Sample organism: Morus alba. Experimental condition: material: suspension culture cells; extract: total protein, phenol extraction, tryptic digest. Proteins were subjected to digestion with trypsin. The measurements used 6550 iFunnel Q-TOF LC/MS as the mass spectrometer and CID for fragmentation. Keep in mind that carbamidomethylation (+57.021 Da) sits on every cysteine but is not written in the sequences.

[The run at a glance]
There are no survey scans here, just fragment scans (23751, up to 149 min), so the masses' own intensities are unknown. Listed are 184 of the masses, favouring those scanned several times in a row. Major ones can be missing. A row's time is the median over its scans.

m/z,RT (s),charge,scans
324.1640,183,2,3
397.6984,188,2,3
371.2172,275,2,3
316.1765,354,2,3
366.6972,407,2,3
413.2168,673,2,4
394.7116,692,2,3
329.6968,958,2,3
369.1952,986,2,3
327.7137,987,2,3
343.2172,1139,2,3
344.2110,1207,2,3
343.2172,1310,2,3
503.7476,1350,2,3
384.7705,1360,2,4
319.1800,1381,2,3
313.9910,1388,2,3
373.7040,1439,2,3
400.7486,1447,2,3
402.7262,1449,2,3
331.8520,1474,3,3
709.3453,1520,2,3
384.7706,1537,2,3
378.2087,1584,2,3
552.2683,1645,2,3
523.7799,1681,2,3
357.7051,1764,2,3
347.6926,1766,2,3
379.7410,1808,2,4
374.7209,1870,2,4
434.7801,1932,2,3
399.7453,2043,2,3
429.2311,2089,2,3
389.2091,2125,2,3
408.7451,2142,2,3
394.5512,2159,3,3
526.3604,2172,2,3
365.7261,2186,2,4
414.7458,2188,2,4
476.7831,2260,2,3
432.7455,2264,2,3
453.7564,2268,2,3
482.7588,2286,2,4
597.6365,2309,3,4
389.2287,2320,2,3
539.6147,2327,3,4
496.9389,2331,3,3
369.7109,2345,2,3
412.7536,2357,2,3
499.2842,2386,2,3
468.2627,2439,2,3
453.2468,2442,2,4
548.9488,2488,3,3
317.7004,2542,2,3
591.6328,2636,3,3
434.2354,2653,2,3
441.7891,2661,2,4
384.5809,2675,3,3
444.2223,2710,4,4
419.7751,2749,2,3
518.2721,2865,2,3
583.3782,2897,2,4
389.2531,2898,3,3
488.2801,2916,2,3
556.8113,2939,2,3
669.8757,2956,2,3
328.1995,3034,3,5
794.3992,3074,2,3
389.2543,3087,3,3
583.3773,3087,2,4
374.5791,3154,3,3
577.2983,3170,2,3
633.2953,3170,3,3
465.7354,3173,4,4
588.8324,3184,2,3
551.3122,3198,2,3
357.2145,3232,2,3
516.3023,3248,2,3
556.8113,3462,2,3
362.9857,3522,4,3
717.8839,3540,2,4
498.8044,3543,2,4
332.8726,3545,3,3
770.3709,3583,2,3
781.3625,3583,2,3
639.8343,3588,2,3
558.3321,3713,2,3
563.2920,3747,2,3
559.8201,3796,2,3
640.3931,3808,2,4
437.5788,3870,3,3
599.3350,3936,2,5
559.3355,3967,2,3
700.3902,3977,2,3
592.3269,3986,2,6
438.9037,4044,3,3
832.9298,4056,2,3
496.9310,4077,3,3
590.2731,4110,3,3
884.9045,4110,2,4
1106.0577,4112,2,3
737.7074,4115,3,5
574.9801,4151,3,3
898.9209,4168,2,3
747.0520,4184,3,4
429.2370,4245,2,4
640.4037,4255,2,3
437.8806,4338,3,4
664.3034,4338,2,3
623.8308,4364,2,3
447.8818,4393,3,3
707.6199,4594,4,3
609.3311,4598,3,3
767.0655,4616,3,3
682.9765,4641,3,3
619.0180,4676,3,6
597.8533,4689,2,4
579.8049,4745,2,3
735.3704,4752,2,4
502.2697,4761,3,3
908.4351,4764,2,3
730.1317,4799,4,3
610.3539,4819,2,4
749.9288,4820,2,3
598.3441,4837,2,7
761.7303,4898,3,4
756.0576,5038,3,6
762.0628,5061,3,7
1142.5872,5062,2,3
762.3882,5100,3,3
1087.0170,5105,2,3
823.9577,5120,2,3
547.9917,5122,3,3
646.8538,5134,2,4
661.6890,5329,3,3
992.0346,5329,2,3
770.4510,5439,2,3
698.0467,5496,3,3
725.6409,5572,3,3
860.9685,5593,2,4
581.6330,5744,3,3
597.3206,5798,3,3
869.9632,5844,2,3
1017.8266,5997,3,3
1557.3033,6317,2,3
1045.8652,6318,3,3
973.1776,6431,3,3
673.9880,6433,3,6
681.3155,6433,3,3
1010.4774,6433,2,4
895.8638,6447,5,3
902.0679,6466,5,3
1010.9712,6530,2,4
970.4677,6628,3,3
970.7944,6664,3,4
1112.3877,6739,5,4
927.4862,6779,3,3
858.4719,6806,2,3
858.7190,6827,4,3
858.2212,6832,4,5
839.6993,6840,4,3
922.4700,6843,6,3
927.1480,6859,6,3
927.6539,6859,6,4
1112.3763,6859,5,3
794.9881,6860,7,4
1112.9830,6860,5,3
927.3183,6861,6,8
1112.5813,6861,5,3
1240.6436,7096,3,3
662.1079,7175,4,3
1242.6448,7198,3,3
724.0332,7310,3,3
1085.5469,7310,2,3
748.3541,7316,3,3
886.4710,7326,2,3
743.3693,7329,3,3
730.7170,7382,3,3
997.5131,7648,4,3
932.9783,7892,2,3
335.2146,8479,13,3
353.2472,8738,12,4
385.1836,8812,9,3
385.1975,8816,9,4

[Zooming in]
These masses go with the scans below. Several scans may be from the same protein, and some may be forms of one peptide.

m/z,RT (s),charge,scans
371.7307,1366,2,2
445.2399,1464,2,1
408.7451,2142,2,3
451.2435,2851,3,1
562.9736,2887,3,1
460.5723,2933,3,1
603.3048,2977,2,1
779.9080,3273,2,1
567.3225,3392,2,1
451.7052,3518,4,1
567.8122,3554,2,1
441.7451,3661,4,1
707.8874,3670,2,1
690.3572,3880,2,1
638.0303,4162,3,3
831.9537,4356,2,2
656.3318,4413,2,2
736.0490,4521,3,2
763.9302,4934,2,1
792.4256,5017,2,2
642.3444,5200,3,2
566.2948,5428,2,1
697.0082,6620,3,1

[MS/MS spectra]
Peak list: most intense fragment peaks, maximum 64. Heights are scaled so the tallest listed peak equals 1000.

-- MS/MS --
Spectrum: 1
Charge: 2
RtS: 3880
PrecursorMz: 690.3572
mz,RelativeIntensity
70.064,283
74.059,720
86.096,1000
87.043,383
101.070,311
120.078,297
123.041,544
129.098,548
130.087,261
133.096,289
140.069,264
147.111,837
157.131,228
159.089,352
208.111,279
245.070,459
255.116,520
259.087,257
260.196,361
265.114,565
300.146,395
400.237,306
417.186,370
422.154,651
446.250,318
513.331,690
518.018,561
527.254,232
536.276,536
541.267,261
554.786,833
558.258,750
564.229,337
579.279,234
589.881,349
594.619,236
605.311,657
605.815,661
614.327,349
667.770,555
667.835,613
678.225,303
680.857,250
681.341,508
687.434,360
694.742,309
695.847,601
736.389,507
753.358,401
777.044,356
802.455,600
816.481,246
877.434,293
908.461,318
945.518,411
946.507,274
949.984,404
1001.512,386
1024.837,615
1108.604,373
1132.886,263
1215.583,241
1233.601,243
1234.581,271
Identified fragments: 147.11 [y1 +K], 260.20 [y2 +I], 687.43 [y6], 816.48 [y7 +E], 945.52 [y8 +E], 1108.60 [y9 +Y], 605.31 [y10^2 +T], 564.23 [b5], 1233.60 [b11], 130.09 [y1-17], 400.24 [y7-17^2], 1215.58 [b11-18], 681.34 [precursor-18^2], 422.15 [internal YEE], 74.06 [T immonium], 86.10 [L/I immonium], 605.82 [y10^2 isotope]
Likeliest peptide: (fo)-AATYEEIKDAIK
Probability: 45%
Runners-up: AAT(fo)YEEIKDAIK (confidence 30%)
Protein: Glyceraldehyde-3-phosphate dehydrogenase (L484_006727, W9RTC6, Morus notabilis), if the peptide is right

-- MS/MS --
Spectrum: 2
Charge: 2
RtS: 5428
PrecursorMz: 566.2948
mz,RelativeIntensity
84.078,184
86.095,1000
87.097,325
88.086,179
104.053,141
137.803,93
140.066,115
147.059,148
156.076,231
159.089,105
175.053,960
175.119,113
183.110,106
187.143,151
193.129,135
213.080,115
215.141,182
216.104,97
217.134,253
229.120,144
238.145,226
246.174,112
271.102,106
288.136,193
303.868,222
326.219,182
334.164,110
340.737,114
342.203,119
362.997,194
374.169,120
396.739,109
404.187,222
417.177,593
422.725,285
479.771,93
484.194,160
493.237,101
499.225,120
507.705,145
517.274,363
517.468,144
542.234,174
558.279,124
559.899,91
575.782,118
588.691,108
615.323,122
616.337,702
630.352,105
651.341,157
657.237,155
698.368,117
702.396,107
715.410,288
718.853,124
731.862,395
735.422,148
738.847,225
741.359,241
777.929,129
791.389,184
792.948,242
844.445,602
Identified fragments: 175.12 [y1 +R], 404.19 [y3 +ND], 517.27 [y4 +L], 616.34 [y5 +V], 715.41 [y6 +V], 844.45 [y7 +E], 422.73 [y7^2], 175.05 [b1 +(carb)-M], 288.14 [b2 +I], 417.18 [b3 +E], 615.32 [b5 +VV], 147.06 [a1], 342.20 [internal IEV], 86.10 [L/I immonium], 104.05 [M immonium]
Likeliest peptide: (carb)-MIEVVLNDR
Probability: 90%
Protein: Ubiquitin-like protein 5 (L484_008053, W9R5S1, Morus notabilis)

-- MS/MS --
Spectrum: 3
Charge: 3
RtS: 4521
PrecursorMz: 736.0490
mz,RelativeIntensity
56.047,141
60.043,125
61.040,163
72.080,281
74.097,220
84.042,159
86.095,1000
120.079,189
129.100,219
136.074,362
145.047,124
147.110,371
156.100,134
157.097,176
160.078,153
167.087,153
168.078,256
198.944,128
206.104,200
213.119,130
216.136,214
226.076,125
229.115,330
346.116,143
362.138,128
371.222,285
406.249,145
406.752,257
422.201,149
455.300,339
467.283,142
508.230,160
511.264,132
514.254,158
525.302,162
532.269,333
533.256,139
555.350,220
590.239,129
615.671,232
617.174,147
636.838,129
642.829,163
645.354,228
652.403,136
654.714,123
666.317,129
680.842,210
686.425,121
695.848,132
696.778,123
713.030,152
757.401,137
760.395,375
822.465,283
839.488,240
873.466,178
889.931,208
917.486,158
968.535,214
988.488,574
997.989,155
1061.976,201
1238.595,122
Identified fragments: 147.11 [y1 +K], 532.27 [y4 +EQQ], 645.35 [y5 +I], 760.40 [y6 +D], 873.47 [y7 +I], 988.49 [y8 +D], 1238.60 [y10 +SY], 839.49 [b8], 968.54 [b9 +E], 514.25 [y4-18], 822.47 [b8-17], 60.04 [S immonium], 72.08 [V immonium], 86.10 [L/I immonium], 136.07 [Y immonium]
Likeliest peptide: VLGK(carb)LEGVESYDIDIEQQK
Probability: 25%
Runners-up: (carb)-VLGKLEGVESYDIDIEQQK (confidence 10%)
Protein: Copper transport protein ATOX1 (L484_018316, W9QGD7, Morus notabilis), if the peptide is right

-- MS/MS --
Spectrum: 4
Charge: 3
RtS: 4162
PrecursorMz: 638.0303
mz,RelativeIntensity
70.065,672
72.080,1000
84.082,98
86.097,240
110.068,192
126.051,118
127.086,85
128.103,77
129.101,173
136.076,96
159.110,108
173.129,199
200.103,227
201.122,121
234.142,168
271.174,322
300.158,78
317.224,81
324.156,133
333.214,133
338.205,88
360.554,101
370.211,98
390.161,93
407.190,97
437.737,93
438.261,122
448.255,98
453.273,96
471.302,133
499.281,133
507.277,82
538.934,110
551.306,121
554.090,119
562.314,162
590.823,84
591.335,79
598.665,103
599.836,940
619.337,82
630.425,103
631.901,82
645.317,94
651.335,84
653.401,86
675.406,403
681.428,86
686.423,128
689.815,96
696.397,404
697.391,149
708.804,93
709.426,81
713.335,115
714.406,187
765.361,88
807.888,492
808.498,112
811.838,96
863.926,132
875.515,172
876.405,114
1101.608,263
Identified fragments: 234.14 [y2 +SK], 333.21 [y3 +V], 562.31 [y5 +QT], 675.41 [y6 +L], 338.21 [y6^2], 875.52 [y8 +TV], 438.26 [y8^2], 1101.61 [y10 +PE], 551.31 [y10^2], 599.84 [y11^2 +P], 201.12 [b2 +VT], 714.41 [b7], 619.34 [b12^2], 129.10 [y1-18], 590.82 [y11-18^2], 591.34 [y11-17^2], 453.27 [b4-18], 696.40 [b7-18], 697.39 [b7-17], 173.13 [a2], 271.17 [internal VK(carb)], 324.16 [internal PPE], 70.07 [P immonium], 72.08 [V immonium], 86.10 [L/I immonium]
Likeliest peptide: VTVK(carb)GSVPPETVLQTVSK
Probability: 40%
Protein: Copper transport protein ATOX1 (L484_018316, W9QGD7, Morus notabilis), if the peptide is right

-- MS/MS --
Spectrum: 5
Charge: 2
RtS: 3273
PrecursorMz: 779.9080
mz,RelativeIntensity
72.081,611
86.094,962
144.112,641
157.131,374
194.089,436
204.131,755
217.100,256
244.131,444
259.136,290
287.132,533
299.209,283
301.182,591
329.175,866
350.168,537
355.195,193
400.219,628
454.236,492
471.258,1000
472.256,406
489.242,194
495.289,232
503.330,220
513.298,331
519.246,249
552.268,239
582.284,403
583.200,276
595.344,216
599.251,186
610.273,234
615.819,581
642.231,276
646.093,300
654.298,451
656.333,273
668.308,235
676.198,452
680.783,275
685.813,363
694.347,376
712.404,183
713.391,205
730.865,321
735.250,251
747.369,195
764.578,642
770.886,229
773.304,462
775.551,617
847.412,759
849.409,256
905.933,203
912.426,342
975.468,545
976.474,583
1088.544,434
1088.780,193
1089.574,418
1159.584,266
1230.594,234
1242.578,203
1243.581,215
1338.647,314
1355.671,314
Identified fragments: 204.13 [y2 +GK], 847.41 [y8], 975.47 [y9 +Q], 1088.54 [y10 +L], 1159.58 [y11 +A], 615.82 [y12^2 +A], 329.18 [b4], 400.22 [b5 +A], 471.26 [b6 +A], 712.40 [b8 +LQ], 1242.58 [b13], 1355.67 [b14 +I], 1338.65 [b14-17], 770.89 [precursor-18^2], 287.13 [internal QGT], 86.09 [L/I immonium], 976.47 [y9 isotope], 1243.58 [b13 isotope]
Likeliest peptide: GSALAALQGTNEEIGK
Probability: 90%
Protein: Elongation factor Tu (L484_025018, W9QVI5, Morus notabilis)

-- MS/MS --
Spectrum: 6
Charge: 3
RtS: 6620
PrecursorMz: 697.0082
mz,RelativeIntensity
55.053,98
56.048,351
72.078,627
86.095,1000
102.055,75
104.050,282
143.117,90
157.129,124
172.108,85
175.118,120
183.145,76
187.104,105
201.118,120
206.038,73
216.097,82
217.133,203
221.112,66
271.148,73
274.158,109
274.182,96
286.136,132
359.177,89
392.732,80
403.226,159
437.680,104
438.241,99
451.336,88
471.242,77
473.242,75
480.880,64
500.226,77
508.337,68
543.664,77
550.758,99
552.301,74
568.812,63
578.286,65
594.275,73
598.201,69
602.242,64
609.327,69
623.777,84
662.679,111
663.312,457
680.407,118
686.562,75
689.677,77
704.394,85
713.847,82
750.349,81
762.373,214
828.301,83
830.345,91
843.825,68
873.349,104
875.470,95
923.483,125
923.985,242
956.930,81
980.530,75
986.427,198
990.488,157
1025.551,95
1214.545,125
Identified fragments: 175.12 [y1 +R], 274.18 [y2 +V], 403.23 [y3 +E], 663.31 [y5 +EM], 762.37 [y6 +V], 875.47 [y7 +L], 438.24 [y7^2], 990.49 [y8 +D], 552.30 [y9^2 +L], 286.14 [b3 +VDA], 500.23 [b5 +VD], 873.35 [b8 +DEE], 986.43 [b9 +L], 1214.55 [b11 +LD], 471.24 [internal ELLD], 473.24 [internal LVEM], 72.08 [V immonium], 86.10 [L/I immonium], 102.06 [E immonium], 104.05 [M immonium]
Likeliest peptide: VDAVDDEELLDLVEMEVR
Probability: 99%
Protein: Elongation factor Tu (L484_025018, W9QVI5, Morus notabilis)

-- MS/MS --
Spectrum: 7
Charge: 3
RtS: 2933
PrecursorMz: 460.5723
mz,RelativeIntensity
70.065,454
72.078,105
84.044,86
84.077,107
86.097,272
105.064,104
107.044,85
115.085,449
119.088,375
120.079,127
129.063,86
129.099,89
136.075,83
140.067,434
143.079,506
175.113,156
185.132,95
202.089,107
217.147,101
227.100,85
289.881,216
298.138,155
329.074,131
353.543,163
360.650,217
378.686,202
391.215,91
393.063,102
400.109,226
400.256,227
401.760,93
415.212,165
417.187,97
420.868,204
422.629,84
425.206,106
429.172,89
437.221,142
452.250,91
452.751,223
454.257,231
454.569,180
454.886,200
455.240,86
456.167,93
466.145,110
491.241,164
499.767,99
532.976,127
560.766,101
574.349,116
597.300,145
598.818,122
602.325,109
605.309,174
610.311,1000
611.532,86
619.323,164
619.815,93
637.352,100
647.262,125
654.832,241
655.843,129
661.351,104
Identified fragments: nothing assigned
Likeliest peptide: unassigned

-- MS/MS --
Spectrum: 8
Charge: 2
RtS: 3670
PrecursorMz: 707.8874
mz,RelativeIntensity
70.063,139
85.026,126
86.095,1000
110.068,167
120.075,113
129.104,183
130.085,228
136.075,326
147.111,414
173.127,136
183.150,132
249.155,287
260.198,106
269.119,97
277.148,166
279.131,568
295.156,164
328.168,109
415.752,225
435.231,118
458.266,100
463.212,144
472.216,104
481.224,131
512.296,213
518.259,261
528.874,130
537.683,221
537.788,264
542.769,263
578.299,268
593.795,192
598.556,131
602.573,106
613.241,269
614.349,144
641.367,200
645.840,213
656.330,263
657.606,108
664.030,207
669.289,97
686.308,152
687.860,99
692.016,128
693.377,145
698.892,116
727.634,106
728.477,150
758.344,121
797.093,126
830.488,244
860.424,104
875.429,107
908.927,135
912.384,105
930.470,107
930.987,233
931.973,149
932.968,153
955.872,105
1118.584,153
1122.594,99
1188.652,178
Identified fragments: 147.11 [y1 +K], 260.20 [y2 +L], 728.48 [y7], 512.30 [y10^2 +ASH], 277.15 [b2 +IY], 463.21 [b4 +DA], 758.34 [b7 +SHA], 542.77 [b10^2 +VLN], 578.30 [b11^2 +A], 130.09 [y1-17], 669.29 [b6-18], 249.16 [a2], 698.89 [precursor-18^2], 86.10 [L/I immonium], 110.07 [H immonium], 136.08 [Y immonium]
Likeliest peptide: IYDASHAVLNALK
Probability: 99%
Protein: glucan endo-1,3-beta-D-glucosidase (V5XWU1, Morus alba)

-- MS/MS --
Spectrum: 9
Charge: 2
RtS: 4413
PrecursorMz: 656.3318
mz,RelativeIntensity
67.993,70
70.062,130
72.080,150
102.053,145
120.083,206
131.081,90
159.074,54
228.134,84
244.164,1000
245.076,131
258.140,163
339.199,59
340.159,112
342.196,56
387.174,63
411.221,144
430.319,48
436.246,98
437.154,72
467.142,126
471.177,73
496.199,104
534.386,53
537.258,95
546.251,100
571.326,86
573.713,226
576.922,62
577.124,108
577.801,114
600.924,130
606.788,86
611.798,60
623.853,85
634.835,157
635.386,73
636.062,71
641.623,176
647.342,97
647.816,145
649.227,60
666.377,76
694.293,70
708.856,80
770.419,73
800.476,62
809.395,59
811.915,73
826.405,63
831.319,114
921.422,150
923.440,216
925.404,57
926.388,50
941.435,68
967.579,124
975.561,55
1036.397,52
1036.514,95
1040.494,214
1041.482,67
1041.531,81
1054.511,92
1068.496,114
Identified fragments: nothing assigned
Likeliest peptide: unassigned

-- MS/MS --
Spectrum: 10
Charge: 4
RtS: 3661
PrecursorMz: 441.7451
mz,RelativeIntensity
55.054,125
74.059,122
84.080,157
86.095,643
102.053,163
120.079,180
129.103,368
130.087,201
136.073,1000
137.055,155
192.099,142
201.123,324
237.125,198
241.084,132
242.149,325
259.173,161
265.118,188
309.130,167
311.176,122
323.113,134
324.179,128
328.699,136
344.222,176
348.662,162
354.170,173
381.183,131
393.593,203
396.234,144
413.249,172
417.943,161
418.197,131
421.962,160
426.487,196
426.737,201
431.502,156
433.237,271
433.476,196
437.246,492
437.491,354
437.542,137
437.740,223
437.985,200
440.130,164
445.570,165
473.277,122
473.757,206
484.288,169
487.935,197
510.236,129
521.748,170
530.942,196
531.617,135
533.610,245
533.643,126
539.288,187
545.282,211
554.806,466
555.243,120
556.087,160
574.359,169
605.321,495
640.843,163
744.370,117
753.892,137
Identified fragments: 574.36 [y5], 344.22 [y6^2 +I], 554.81 [y9^2 +YEE], 605.32 [y10^2 +T], 640.84 [y11^2 +A], 242.15 [b2 +IQ], 413.25 [b3 +K(carb)], 484.29 [b4 +A], 129.10 [y1-18], 130.09 [y1-17], 744.37 [b13-17^2], 437.25 [precursor-18^4], 437.49 [precursor-17^4], 74.06 [T immonium], 84.08 [K-17 immonium], 86.10 [L/I immonium], 136.07 [Y immonium], 437.74 [precursor-17^4 isotope]
Likeliest peptide: IQK(carb)AATYEEIKDAIK
Probability: 85%
Protein: Glyceraldehyde-3-phosphate dehydrogenase (L484_006727, W9RTC6, Morus notabilis)

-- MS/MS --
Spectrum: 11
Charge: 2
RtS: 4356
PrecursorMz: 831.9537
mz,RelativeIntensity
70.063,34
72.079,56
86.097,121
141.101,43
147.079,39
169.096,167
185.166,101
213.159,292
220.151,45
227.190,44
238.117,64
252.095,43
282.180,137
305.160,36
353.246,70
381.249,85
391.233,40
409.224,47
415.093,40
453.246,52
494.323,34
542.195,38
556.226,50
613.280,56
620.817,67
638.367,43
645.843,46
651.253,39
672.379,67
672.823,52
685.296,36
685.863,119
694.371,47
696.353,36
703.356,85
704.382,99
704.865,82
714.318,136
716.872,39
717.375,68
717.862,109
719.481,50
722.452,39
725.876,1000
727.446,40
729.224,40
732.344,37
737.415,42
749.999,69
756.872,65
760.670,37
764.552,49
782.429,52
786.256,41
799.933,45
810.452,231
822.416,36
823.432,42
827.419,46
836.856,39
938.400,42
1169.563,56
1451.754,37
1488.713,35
Identified fragments: 409.22 [y3 +SFR], 613.28 [y5 +GM(ox)], 714.32 [y6 +T], 827.42 [y7 +L], 1169.56 [y10 +NGK(carb)], 725.88 [y13^2 +PAL], 782.43 [y14^2 +L], 213.16 [b2 +VL], 381.25 [b4 +PA], 305.16 [y2-17], 716.87 [y13-18^2], 717.38 [y13-17^2], 185.17 [a2], 823.43 [precursor-17^2], 141.10 [internal PA-28], 169.10 [internal PA], 282.18 [internal LPA], 453.25 [internal PALNG], 70.06 [P immonium], 72.08 [V immonium], 86.10 [L/I immonium]
Likeliest peptide: VLPALNGK(carb)LTGM(ox)SFR
Probability: 85%
Protein: Glyceraldehyde-3-phosphate dehydrogenase (L484_006727, W9RTC6, Morus notabilis)

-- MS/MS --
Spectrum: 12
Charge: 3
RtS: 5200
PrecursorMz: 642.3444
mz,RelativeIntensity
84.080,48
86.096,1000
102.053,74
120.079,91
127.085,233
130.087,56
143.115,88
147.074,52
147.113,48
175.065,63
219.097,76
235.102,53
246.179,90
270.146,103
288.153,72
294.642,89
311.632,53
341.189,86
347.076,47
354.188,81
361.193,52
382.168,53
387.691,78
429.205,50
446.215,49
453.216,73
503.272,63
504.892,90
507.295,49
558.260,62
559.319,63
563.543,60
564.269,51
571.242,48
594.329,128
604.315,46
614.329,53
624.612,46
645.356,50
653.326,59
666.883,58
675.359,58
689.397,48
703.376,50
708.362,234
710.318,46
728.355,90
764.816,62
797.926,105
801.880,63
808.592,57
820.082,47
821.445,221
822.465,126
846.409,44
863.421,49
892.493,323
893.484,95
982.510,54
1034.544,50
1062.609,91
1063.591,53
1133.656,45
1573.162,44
Identified fragments: 147.11 [y1 +K], 246.18 [y2 +V], 507.30 [y4 +NF], 594.33 [y5 +S], 708.36 [y6 +N], 821.45 [y7 +L], 892.49 [y8 +A], 1062.61 [y10 +GI], 288.15 [b3 +SSI], 863.42 [b8], 130.09 [y1-17], 270.15 [b3-18], 387.69 [b7-18^2], 846.41 [b8-17], 147.07 [a2], 429.21 [internal DAK(carb)A], 84.08 [K-17 immonium], 86.10 [L/I immonium], 120.08 [F immonium]
Likeliest peptide: SSIFDAK(carb)AGIALNSNFVK
Probability: 75%
Runners-up: (carb)-SSIFDAKAGIALNSNFVK (confidence 15%)
Protein: Glyceraldehyde-3-phosphate dehydrogenase (L484_006727, W9RTC6, Morus notabilis)

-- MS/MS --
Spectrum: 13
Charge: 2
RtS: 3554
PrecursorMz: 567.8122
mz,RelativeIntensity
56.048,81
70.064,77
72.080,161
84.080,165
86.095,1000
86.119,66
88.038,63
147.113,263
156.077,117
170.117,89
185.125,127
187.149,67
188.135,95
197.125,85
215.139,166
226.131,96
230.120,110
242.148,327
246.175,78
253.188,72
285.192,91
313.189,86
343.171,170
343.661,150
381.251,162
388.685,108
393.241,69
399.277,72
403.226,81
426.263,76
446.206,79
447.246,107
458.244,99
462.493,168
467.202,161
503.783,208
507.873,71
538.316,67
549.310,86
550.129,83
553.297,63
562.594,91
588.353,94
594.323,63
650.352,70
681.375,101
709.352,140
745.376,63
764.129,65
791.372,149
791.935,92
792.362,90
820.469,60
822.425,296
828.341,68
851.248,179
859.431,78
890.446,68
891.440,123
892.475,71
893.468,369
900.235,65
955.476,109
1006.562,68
Identified fragments: 147.11 [y1 +K], 594.32 [y5], 709.35 [y6 +N(deam)], 822.43 [y7 +L], 893.47 [y8 +A], 447.25 [y8^2], 1006.56 [y9 +I], 503.78 [y9^2], 242.15 [b3 +AGI], 313.19 [b4 +A], 426.26 [b5 +L], 285.19 [a4], 72.08 [V immonium], 84.08 [K-17 immonium], 86.10 [L/I immonium]
Likeliest peptide: AGIALN(deam)SNFVK
Probability: 95%
Runners-up: AGIALNSN(deam)FVK (confidence 5%)
Protein: Glyceraldehyde-3-phosphate dehydrogenase (L484_006727, W9RTC6, Morus notabilis)

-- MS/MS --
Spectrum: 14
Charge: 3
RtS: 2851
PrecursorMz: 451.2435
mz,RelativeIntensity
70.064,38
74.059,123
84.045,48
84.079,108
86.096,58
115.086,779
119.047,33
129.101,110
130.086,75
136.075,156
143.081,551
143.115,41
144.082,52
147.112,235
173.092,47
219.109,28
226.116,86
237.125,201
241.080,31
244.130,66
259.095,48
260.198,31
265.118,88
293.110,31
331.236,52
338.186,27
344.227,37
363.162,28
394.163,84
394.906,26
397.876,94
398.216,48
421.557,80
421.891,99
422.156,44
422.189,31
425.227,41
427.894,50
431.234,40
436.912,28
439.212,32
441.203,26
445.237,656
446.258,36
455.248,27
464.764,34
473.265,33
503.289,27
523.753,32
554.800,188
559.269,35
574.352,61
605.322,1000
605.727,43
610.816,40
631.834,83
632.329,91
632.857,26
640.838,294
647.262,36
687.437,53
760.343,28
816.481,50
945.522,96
Relative to scan 10, this peptide measures about 412.24 Da lighter. Recurring here: scan 10's y5, y6^2, y9^2, y10^2 and y11^2.
Identified fragments: 147.11 [y1 +K], 74.06 [y1^2], 260.20 [y2 +I], 331.24 [y3 +A], 446.26 [y4 +D], 574.35 [y5 +K], 687.44 [y6 +I], 344.23 [y6^2], 816.48 [y7 +E], 945.52 [y8 +E], 473.27 [y8^2], 554.80 [y9^2 +Y], 605.32 [y10^2 +T], 640.84 [y11^2 +A], 143.08 [b2 +AA], 244.13 [b3 +T], 129.10 [y1-18], 130.09 [y1-17], 631.83 [y11-18^2], 632.33 [y11-17^2], 226.12 [b3-18], 647.26 [b6-18], 760.34 [b7-18], 115.09 [a2], 445.24 [precursor-18^3], 173.09 [internal AT], 237.13 [internal TY-28], 265.12 [internal TY], 293.11 [internal YE], 394.16 [internal TYE], 422.16 [internal YEE], 84.05 [E-18 immonium], 84.08 [K-17 immonium], 86.10 [L/I immonium], 136.08 [Y immonium], 144.08 [b2 isotope]
Likeliest peptide: AATYEEIKDAIK
Probability: 99%
Protein: Glyceraldehyde-3-phosphate dehydrogenase (L484_006727, W9RTC6, Morus notabilis)

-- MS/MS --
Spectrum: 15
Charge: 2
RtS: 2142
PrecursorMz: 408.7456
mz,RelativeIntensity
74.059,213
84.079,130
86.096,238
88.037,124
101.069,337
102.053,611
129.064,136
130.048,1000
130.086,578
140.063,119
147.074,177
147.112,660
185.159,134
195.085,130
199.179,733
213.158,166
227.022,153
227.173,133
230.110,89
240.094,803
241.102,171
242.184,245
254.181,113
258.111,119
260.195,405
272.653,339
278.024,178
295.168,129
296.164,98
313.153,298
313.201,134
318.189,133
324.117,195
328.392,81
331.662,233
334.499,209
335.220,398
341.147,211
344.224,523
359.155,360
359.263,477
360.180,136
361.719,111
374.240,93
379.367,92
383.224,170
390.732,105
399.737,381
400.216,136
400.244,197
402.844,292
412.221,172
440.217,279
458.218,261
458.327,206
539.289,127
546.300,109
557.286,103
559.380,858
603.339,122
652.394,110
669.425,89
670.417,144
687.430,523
Identified fragments: 147.11 [y1 +K], 260.20 [y2 +L], 359.26 [y3 +V], 458.33 [y4 +V], 559.38 [y5 +T], 687.43 [y6 +Q], 344.22 [y6^2], 130.05 [b1 +(ac)-S], 258.11 [b2 +Q], 359.16 [b3 +T], 458.22 [b4 +V], 557.29 [b5 +V], 130.09 [y1-17], 242.18 [y2-18], 669.43 [y6-18], 670.42 [y6-17], 335.22 [y6-18^2], 240.09 [b2-18], 341.15 [b3-18], 440.22 [b4-18], 539.29 [b5-18], 102.05 [a1], 230.11 [a2], 399.74 [precursor-18^2], 213.16 [internal VL], 74.06 [T immonium], 86.10 [L/I immonium], 101.07 [Q immonium]
Likeliest peptide: (ac)-SQTVVLK
Probability: 99%
Protein: Copper transport protein ATOX1 (L484_018316, W9QGD7, Morus notabilis)

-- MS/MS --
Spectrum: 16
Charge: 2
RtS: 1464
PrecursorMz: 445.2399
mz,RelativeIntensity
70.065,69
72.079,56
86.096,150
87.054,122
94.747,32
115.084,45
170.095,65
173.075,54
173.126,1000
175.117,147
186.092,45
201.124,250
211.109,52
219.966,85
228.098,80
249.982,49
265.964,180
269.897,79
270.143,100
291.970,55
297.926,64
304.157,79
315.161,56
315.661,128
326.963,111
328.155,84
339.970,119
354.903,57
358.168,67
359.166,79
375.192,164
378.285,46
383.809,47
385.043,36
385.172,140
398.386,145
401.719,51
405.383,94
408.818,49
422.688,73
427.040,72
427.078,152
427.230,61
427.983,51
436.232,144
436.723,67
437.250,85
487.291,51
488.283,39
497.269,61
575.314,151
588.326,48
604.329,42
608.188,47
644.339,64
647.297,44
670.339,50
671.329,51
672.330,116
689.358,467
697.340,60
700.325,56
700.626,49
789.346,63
Identified fragments: 175.12 [y1 +R], 304.16 [y2 +E], 375.19 [y3 +A], 488.28 [y4 +I], 575.31 [y5 +S], 689.36 [y6 +N], 401.72 [y7^2 +L], 201.12 [b2 +SL], 315.16 [b3 +N], 358.17 [y3-17], 671.33 [y6-18], 672.33 [y6-17], 385.17 [b4-17], 497.27 [b5-18], 697.34 [b7-18], 173.13 [a2], 436.23 [precursor-18^2], 436.72 [precursor-17^2], 86.10 [L/I immonium], 87.05 [N immonium]
Likeliest peptide: SLNSIAER
Probability: 99%
Protein: Delta(3,5)-Delta(2,4)-dienoyl-CoA isomerase (L484_017491, W9QLC1, Morus notabilis)

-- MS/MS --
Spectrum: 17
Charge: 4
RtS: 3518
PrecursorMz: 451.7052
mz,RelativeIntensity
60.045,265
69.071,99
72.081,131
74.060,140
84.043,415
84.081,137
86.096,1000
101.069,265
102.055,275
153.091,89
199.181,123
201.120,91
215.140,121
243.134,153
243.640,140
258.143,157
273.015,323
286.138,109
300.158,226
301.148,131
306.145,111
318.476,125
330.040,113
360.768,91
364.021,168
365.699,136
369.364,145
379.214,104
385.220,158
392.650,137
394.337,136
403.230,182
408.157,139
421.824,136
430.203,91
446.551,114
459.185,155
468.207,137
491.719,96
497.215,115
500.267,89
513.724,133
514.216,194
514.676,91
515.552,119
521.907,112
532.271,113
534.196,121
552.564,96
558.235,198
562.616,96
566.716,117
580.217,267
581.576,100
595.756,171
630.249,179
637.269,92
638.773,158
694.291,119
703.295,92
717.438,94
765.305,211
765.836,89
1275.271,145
Identified fragments: 74.06 [y1^2 +K], 403.23 [y3 +QQ], 532.27 [y4 +E], 513.72 [y8^2], 638.77 [y10^2 +SY], 703.30 [y11^2 +E], 243.13 [b2 +LE], 300.16 [b3 +G], 258.14 [y2-17], 385.22 [y3-18], 694.29 [y11-18^2], 215.14 [a2], 286.14 [internal EGV], 60.05 [S immonium], 72.08 [V immonium], 84.04 [E-18 immonium], 84.08 [K-17 immonium], 86.10 [L/I immonium], 102.06 [E immonium]
Likeliest peptide: LEGVESYDIDIEQQK with a calcium ion in place of two protons (+37.947 Da) (unlocalised)
Probability: 90%
Protein: Copper transport protein ATOX1 (L484_018316, W9QGD7, Morus notabilis)

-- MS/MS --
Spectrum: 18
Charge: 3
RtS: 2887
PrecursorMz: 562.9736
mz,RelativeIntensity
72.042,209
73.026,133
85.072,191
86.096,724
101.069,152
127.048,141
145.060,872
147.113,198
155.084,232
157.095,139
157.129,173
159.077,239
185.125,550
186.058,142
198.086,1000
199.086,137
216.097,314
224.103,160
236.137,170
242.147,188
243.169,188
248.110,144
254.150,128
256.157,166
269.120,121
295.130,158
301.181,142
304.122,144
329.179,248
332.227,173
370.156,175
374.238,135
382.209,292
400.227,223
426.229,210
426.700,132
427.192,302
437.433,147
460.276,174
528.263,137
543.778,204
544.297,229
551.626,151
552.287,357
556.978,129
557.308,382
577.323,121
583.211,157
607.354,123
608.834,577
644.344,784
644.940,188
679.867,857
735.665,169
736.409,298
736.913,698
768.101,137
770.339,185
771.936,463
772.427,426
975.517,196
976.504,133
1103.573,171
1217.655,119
Against scan 5, the neutral mass is about 128.10 Da heavier. Recurring here: that scan's b4 and b5. Moved by the same mass, divided by the ion's charge: that scan's y2 to 332.23 (y3 here), y8 to 975.52 (y9 here), y9 to 1103.57 (y10 here), y12^2 to 679.87 (y13^2 here).
Identified fragments: 147.11 [y1 +K], 332.23 [y3 +GK], 975.52 [y9], 1103.57 [y10 +Q], 552.29 [y10^2], 608.83 [y11^2 +L], 644.34 [y12^2 +A], 679.87 [y13^2 +A], 736.41 [y14^2 +L], 771.94 [y15^2 +A], 145.06 [b2 +GS], 216.10 [b3 +A], 329.18 [b4 +L], 400.23 [b5 +A], 543.78 [y10-17^2], 127.05 [b2-18], 198.09 [b3-18], 382.21 [b5-18], 556.98 [precursor-18^3], 159.08 [internal SA], 86.10 [L/I immonium]
Likeliest peptide: GSALAALQGTNEEIGKK
Probability: 99%
Protein: Elongation factor Tu (L484_025018, W9QVI5, Morus notabilis)

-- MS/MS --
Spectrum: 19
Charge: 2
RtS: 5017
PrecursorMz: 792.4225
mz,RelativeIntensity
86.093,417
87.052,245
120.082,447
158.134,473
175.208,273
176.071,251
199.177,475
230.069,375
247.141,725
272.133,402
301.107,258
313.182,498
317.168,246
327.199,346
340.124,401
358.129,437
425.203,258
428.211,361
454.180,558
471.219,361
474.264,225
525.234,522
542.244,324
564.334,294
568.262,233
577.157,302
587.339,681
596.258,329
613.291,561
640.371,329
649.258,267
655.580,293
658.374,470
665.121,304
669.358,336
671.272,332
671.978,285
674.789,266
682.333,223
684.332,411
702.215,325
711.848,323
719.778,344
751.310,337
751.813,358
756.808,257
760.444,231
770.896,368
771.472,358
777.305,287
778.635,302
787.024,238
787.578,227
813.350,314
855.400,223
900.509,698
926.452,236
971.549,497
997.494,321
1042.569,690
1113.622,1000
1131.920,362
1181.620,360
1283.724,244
Identified fragments: 474.26 [y4], 587.34 [y5 +L], 658.37 [y6 +A], 771.47 [y7 +L], 900.51 [y8 +E], 971.55 [y9 +A], 1042.57 [y10 +A], 1113.62 [y11 +A], 1283.72 [y13 +GL], 301.11 [b3 +NDA], 358.13 [b4 +G], 471.22 [b5 +L], 542.24 [b6 +A], 613.29 [b7 +A], 684.33 [b8 +A], 926.45 [b10 +EL], 997.49 [b11 +A], 1181.62 [b13 +LA], 640.37 [y6-18], 340.12 [b4-18], 525.23 [b6-17], 596.26 [b7-17], 327.20 [internal LAAA], 86.09 [L/I immonium]
Likeliest peptide: NDAGLAAAELALAVER
Probability: 99%
Protein: Ureidoglycolate hydrolase (L484_016363, W9QEA9, Morus notabilis)

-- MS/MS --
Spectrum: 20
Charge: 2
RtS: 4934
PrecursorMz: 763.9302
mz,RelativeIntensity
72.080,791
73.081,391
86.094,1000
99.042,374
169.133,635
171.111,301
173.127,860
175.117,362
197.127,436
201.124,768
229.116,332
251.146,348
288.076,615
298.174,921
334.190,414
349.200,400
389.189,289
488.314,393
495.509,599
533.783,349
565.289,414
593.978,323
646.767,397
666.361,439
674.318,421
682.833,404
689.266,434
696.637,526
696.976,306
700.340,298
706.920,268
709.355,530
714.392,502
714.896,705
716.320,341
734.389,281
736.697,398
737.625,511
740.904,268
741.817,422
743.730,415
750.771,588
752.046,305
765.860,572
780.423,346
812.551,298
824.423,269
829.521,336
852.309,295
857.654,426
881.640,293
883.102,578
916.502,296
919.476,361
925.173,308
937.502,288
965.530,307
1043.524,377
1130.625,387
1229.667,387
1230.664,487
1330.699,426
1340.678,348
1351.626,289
Identified fragments: 175.12 [y1 +R], 488.31 [y4 +LTV], 916.50 [y8], 1229.67 [y11 +VDV], 1330.70 [y12 +T], 714.39 [y13^2 +P], 197.13 [b2 +VP], 298.17 [b3 +T], 169.13 [a2], 72.08 [V immonium], 86.09 [L/I immonium], 714.90 [y13^2 isotope], 1230.66 [y11 isotope]
Likeliest peptide: VPTVDVS(fo)VVDLTVR
Probability: 85%
Protein: Glyceraldehyde-3-phosphate dehydrogenase (L484_006727, W9RTC6, Morus notabilis)

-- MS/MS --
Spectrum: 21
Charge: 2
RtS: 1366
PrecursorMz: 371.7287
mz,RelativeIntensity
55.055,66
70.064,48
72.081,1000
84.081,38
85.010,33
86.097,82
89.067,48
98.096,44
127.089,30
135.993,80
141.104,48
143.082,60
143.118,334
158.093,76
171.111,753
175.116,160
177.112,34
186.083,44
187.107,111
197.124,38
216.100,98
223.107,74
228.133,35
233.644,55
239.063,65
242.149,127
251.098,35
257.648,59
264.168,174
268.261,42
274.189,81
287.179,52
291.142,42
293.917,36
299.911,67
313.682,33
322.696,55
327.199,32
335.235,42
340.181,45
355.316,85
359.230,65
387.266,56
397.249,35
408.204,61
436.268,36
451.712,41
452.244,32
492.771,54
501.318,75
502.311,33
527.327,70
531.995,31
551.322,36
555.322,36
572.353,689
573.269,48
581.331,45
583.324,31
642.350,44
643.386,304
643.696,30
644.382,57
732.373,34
Identified fragments: 175.12 [y1 +R], 274.19 [y2 +V], 387.27 [y3 +L], 501.32 [y4 +N], 572.35 [y5 +A], 643.39 [y6 +A], 171.11 [b2 +VA], 242.15 [b3 +A], 158.09 [y1-17], 555.32 [y5-17], 313.68 [y6-17^2], 452.24 [b5-17], 551.32 [b6-17], 143.12 [a2], 143.08 [internal AA], 228.13 [internal NL], 327.20 [internal NLV], 72.08 [V immonium], 86.10 [L/I immonium]
Likeliest peptide: VAANLVR
Probability: 90%
Protein: Proteasome subunit beta (L484_019878, W9S9W3, Morus notabilis)

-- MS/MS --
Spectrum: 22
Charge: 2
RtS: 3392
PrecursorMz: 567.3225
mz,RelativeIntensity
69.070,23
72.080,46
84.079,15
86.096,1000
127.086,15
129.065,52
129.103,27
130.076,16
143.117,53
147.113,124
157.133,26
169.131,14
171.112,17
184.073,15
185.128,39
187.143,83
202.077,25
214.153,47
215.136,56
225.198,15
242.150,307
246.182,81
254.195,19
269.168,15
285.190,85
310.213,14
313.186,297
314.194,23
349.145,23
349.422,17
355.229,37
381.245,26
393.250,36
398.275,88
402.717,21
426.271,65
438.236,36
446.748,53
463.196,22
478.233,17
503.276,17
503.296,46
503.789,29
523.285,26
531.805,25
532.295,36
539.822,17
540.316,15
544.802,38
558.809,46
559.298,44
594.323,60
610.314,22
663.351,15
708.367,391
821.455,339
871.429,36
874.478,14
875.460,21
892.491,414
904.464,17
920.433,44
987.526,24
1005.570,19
Relative to scan 13, the neutral mass is about 0.98 Da lighter. The peaks in common include that scan's b3, b4, b5, y1 and y5. Shifted by that mass, divided by the ion's charge: that scan's y6 to 708.37, y7 to 821.46, y8 to 892.49, y8^2 to 446.75, y9 to 1005.57.
Identified fragments: 147.11 [y1 +K], 246.18 [y2 +V], 393.25 [y3 +F], 594.32 [y5 +SN], 708.37 [y6 +N], 821.46 [y7 +L], 892.49 [y8 +A], 446.75 [y8^2], 1005.57 [y9 +I], 503.30 [y9^2], 531.81 [y10^2 +G], 129.07 [b2 +AG], 242.15 [b3 +I], 313.19 [b4 +A], 426.27 [b5 +L], 540.32 [b6 +N], 987.53 [b10], 129.10 [y1-18], 402.72 [y7-17^2], 874.48 [y8-18], 875.46 [y8-17], 438.24 [y8-17^2], 523.29 [b6-17], 610.31 [b7-17], 871.43 [b9-17], 214.15 [a3], 285.19 [a4], 398.28 [a5], 558.81 [precursor-17^2], 143.12 [internal GI-28], 157.13 [internal IA-28], 171.11 [internal GI], 185.13 [internal IA], 463.20 [internal NSNF], 72.08 [V immonium], 84.08 [K-17 immonium], 86.10 [L/I immonium]
Likeliest peptide: AGIALNSNFVK
Probability: 99%
Protein: Glyceraldehyde-3-phosphate dehydrogenase (L484_006727, W9RTC6, Morus notabilis)

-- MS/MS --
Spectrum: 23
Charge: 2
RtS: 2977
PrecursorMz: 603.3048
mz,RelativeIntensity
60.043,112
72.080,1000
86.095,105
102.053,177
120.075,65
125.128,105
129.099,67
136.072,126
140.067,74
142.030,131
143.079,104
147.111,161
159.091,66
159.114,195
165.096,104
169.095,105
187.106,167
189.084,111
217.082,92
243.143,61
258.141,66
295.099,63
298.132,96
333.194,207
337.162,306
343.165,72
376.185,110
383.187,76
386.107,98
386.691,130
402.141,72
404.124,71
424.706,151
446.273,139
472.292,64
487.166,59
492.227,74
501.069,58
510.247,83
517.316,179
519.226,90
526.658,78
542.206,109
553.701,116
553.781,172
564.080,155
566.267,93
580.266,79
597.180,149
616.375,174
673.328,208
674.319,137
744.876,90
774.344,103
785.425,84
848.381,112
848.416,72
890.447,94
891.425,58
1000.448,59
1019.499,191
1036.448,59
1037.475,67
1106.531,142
Identified fragments: 147.11 [y1 +K], 333.19 [y2 +W], 446.27 [y3 +I], 517.32 [y4 +A], 616.38 [y5 +V], 890.45 [y7 +NC], 1019.50 [y8 +E], 510.25 [y8^2], 1106.53 [y9 +S], 187.11 [b2 +VS], 169.10 [b2-18], 298.13 [b3-18], 159.11 [a2], 60.04 [S immonium], 72.08 [V immonium], 86.10 [L/I immonium], 102.05 [E immonium], 159.09 [W immonium]
Likeliest peptide: VSENCVAIWK
Probability: 99%
Protein: Chalcone-flavonone isomerase family protein (CHI, I4CHN2, Morus alba)

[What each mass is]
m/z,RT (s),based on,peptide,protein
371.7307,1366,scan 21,VAANLVR,Proteasome subunit beta (W9S9W3)
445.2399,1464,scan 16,SLNSIAER,"Delta(3,5)-Delta(2,4)-dienoyl-CoA isomerase (W9QLC1)"
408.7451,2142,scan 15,(ac)-SQTVVLK,Copper transport protein ATOX1 (W9QGD7)
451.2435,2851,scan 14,AATYEEIKDAIK,Glyceraldehyde-3-phosphate dehydrogenase (W9RTC6)
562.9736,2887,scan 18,GSALAALQGTNEEIGKK,Elongation factor Tu (W9QVI5)
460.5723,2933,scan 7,unlabelled,-
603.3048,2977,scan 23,VSENCVAIWK,CHI
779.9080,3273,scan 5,GSALAALQGTNEEIGK,Elongation factor Tu (W9QVI5)
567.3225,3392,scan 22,AGIALNSNFVK,Glyceraldehyde-3-phosphate dehydrogenase (W9RTC6)
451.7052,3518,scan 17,"LEGVESYDIDIEQQK and a calcium ion in place of two protons (+37.947 Da), position not fixed by the fragments",Copper transport protein ATOX1 (W9QGD7)
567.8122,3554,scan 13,AGIALN(deam)SNFVK (site uncertain),Glyceraldehyde-3-phosphate dehydrogenase (W9RTC6)
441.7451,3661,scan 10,IQK(carb)AATYEEIKDAIK,Glyceraldehyde-3-phosphate dehydrogenase (W9RTC6)
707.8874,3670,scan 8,IYDASHAVLNALK,"glucan endo-1,3-beta-D-glucosidase (V5XWU1)"
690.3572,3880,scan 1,(fo)-AATYEEIKDAIK (only a guess),"Glyceraldehyde-3-phosphate dehydrogenase (W9RTC6), if the peptide is right"
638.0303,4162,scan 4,VTVK(carb)GSVPPETVLQTVSK (only a guess),"Copper transport protein ATOX1 (W9QGD7), if the peptide is right"
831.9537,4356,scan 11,VLPALNGK(carb)LTGM(ox)SFR,Glyceraldehyde-3-phosphate dehydrogenase (W9RTC6)
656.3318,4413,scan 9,unlabelled,-
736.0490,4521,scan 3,VLGK(carb)LEGVESYDIDIEQQK (only a guess),"Copper transport protein ATOX1 (W9QGD7), if the peptide is right"
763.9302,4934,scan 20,VPTVDVS(fo)VVDLTVR,Glyceraldehyde-3-phosphate dehydrogenase (W9RTC6)
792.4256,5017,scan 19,NDAGLAAAELALAVER,Ureidoglycolate hydrolase (W9QEA9)
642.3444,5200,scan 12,SSIFDAK(carb)AGIALNSNFVK (site uncertain),Glyceraldehyde-3-phosphate dehydrogenase (W9RTC6)
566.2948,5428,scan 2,(carb)-MIEVVLNDR,Ubiquitin-like protein 5 (W9R5S1)
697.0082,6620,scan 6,VDAVDDEELLDLVEMEVR,Elongation factor Tu (W9QVI5)

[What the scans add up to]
- Scans 5, 6 and 18: 3 peptides of Elongation factor Tu (L484_025018, W9QVI5, Morus notabilis). These scans cover residues 214-231 and 249-265 of its 473 residues.
- Scans 10, 11, 12, 13, 14, 20 and 22: 6 peptides of Glyceraldehyde-3-phosphate dehydrogenase (L484_006727, W9RTC6, Morus notabilis). These scans cover residues 225-268 and 297-314 of its 341 residues. Scan 1 may belong here too.
- Scans 15 and 17: 2 peptides of Copper transport protein ATOX1 (L484_018316, W9QGD7, Morus notabilis). These scans cover residues 2-8 and 27-41 of its 106 residues. Scans 3 and 4 may belong here too.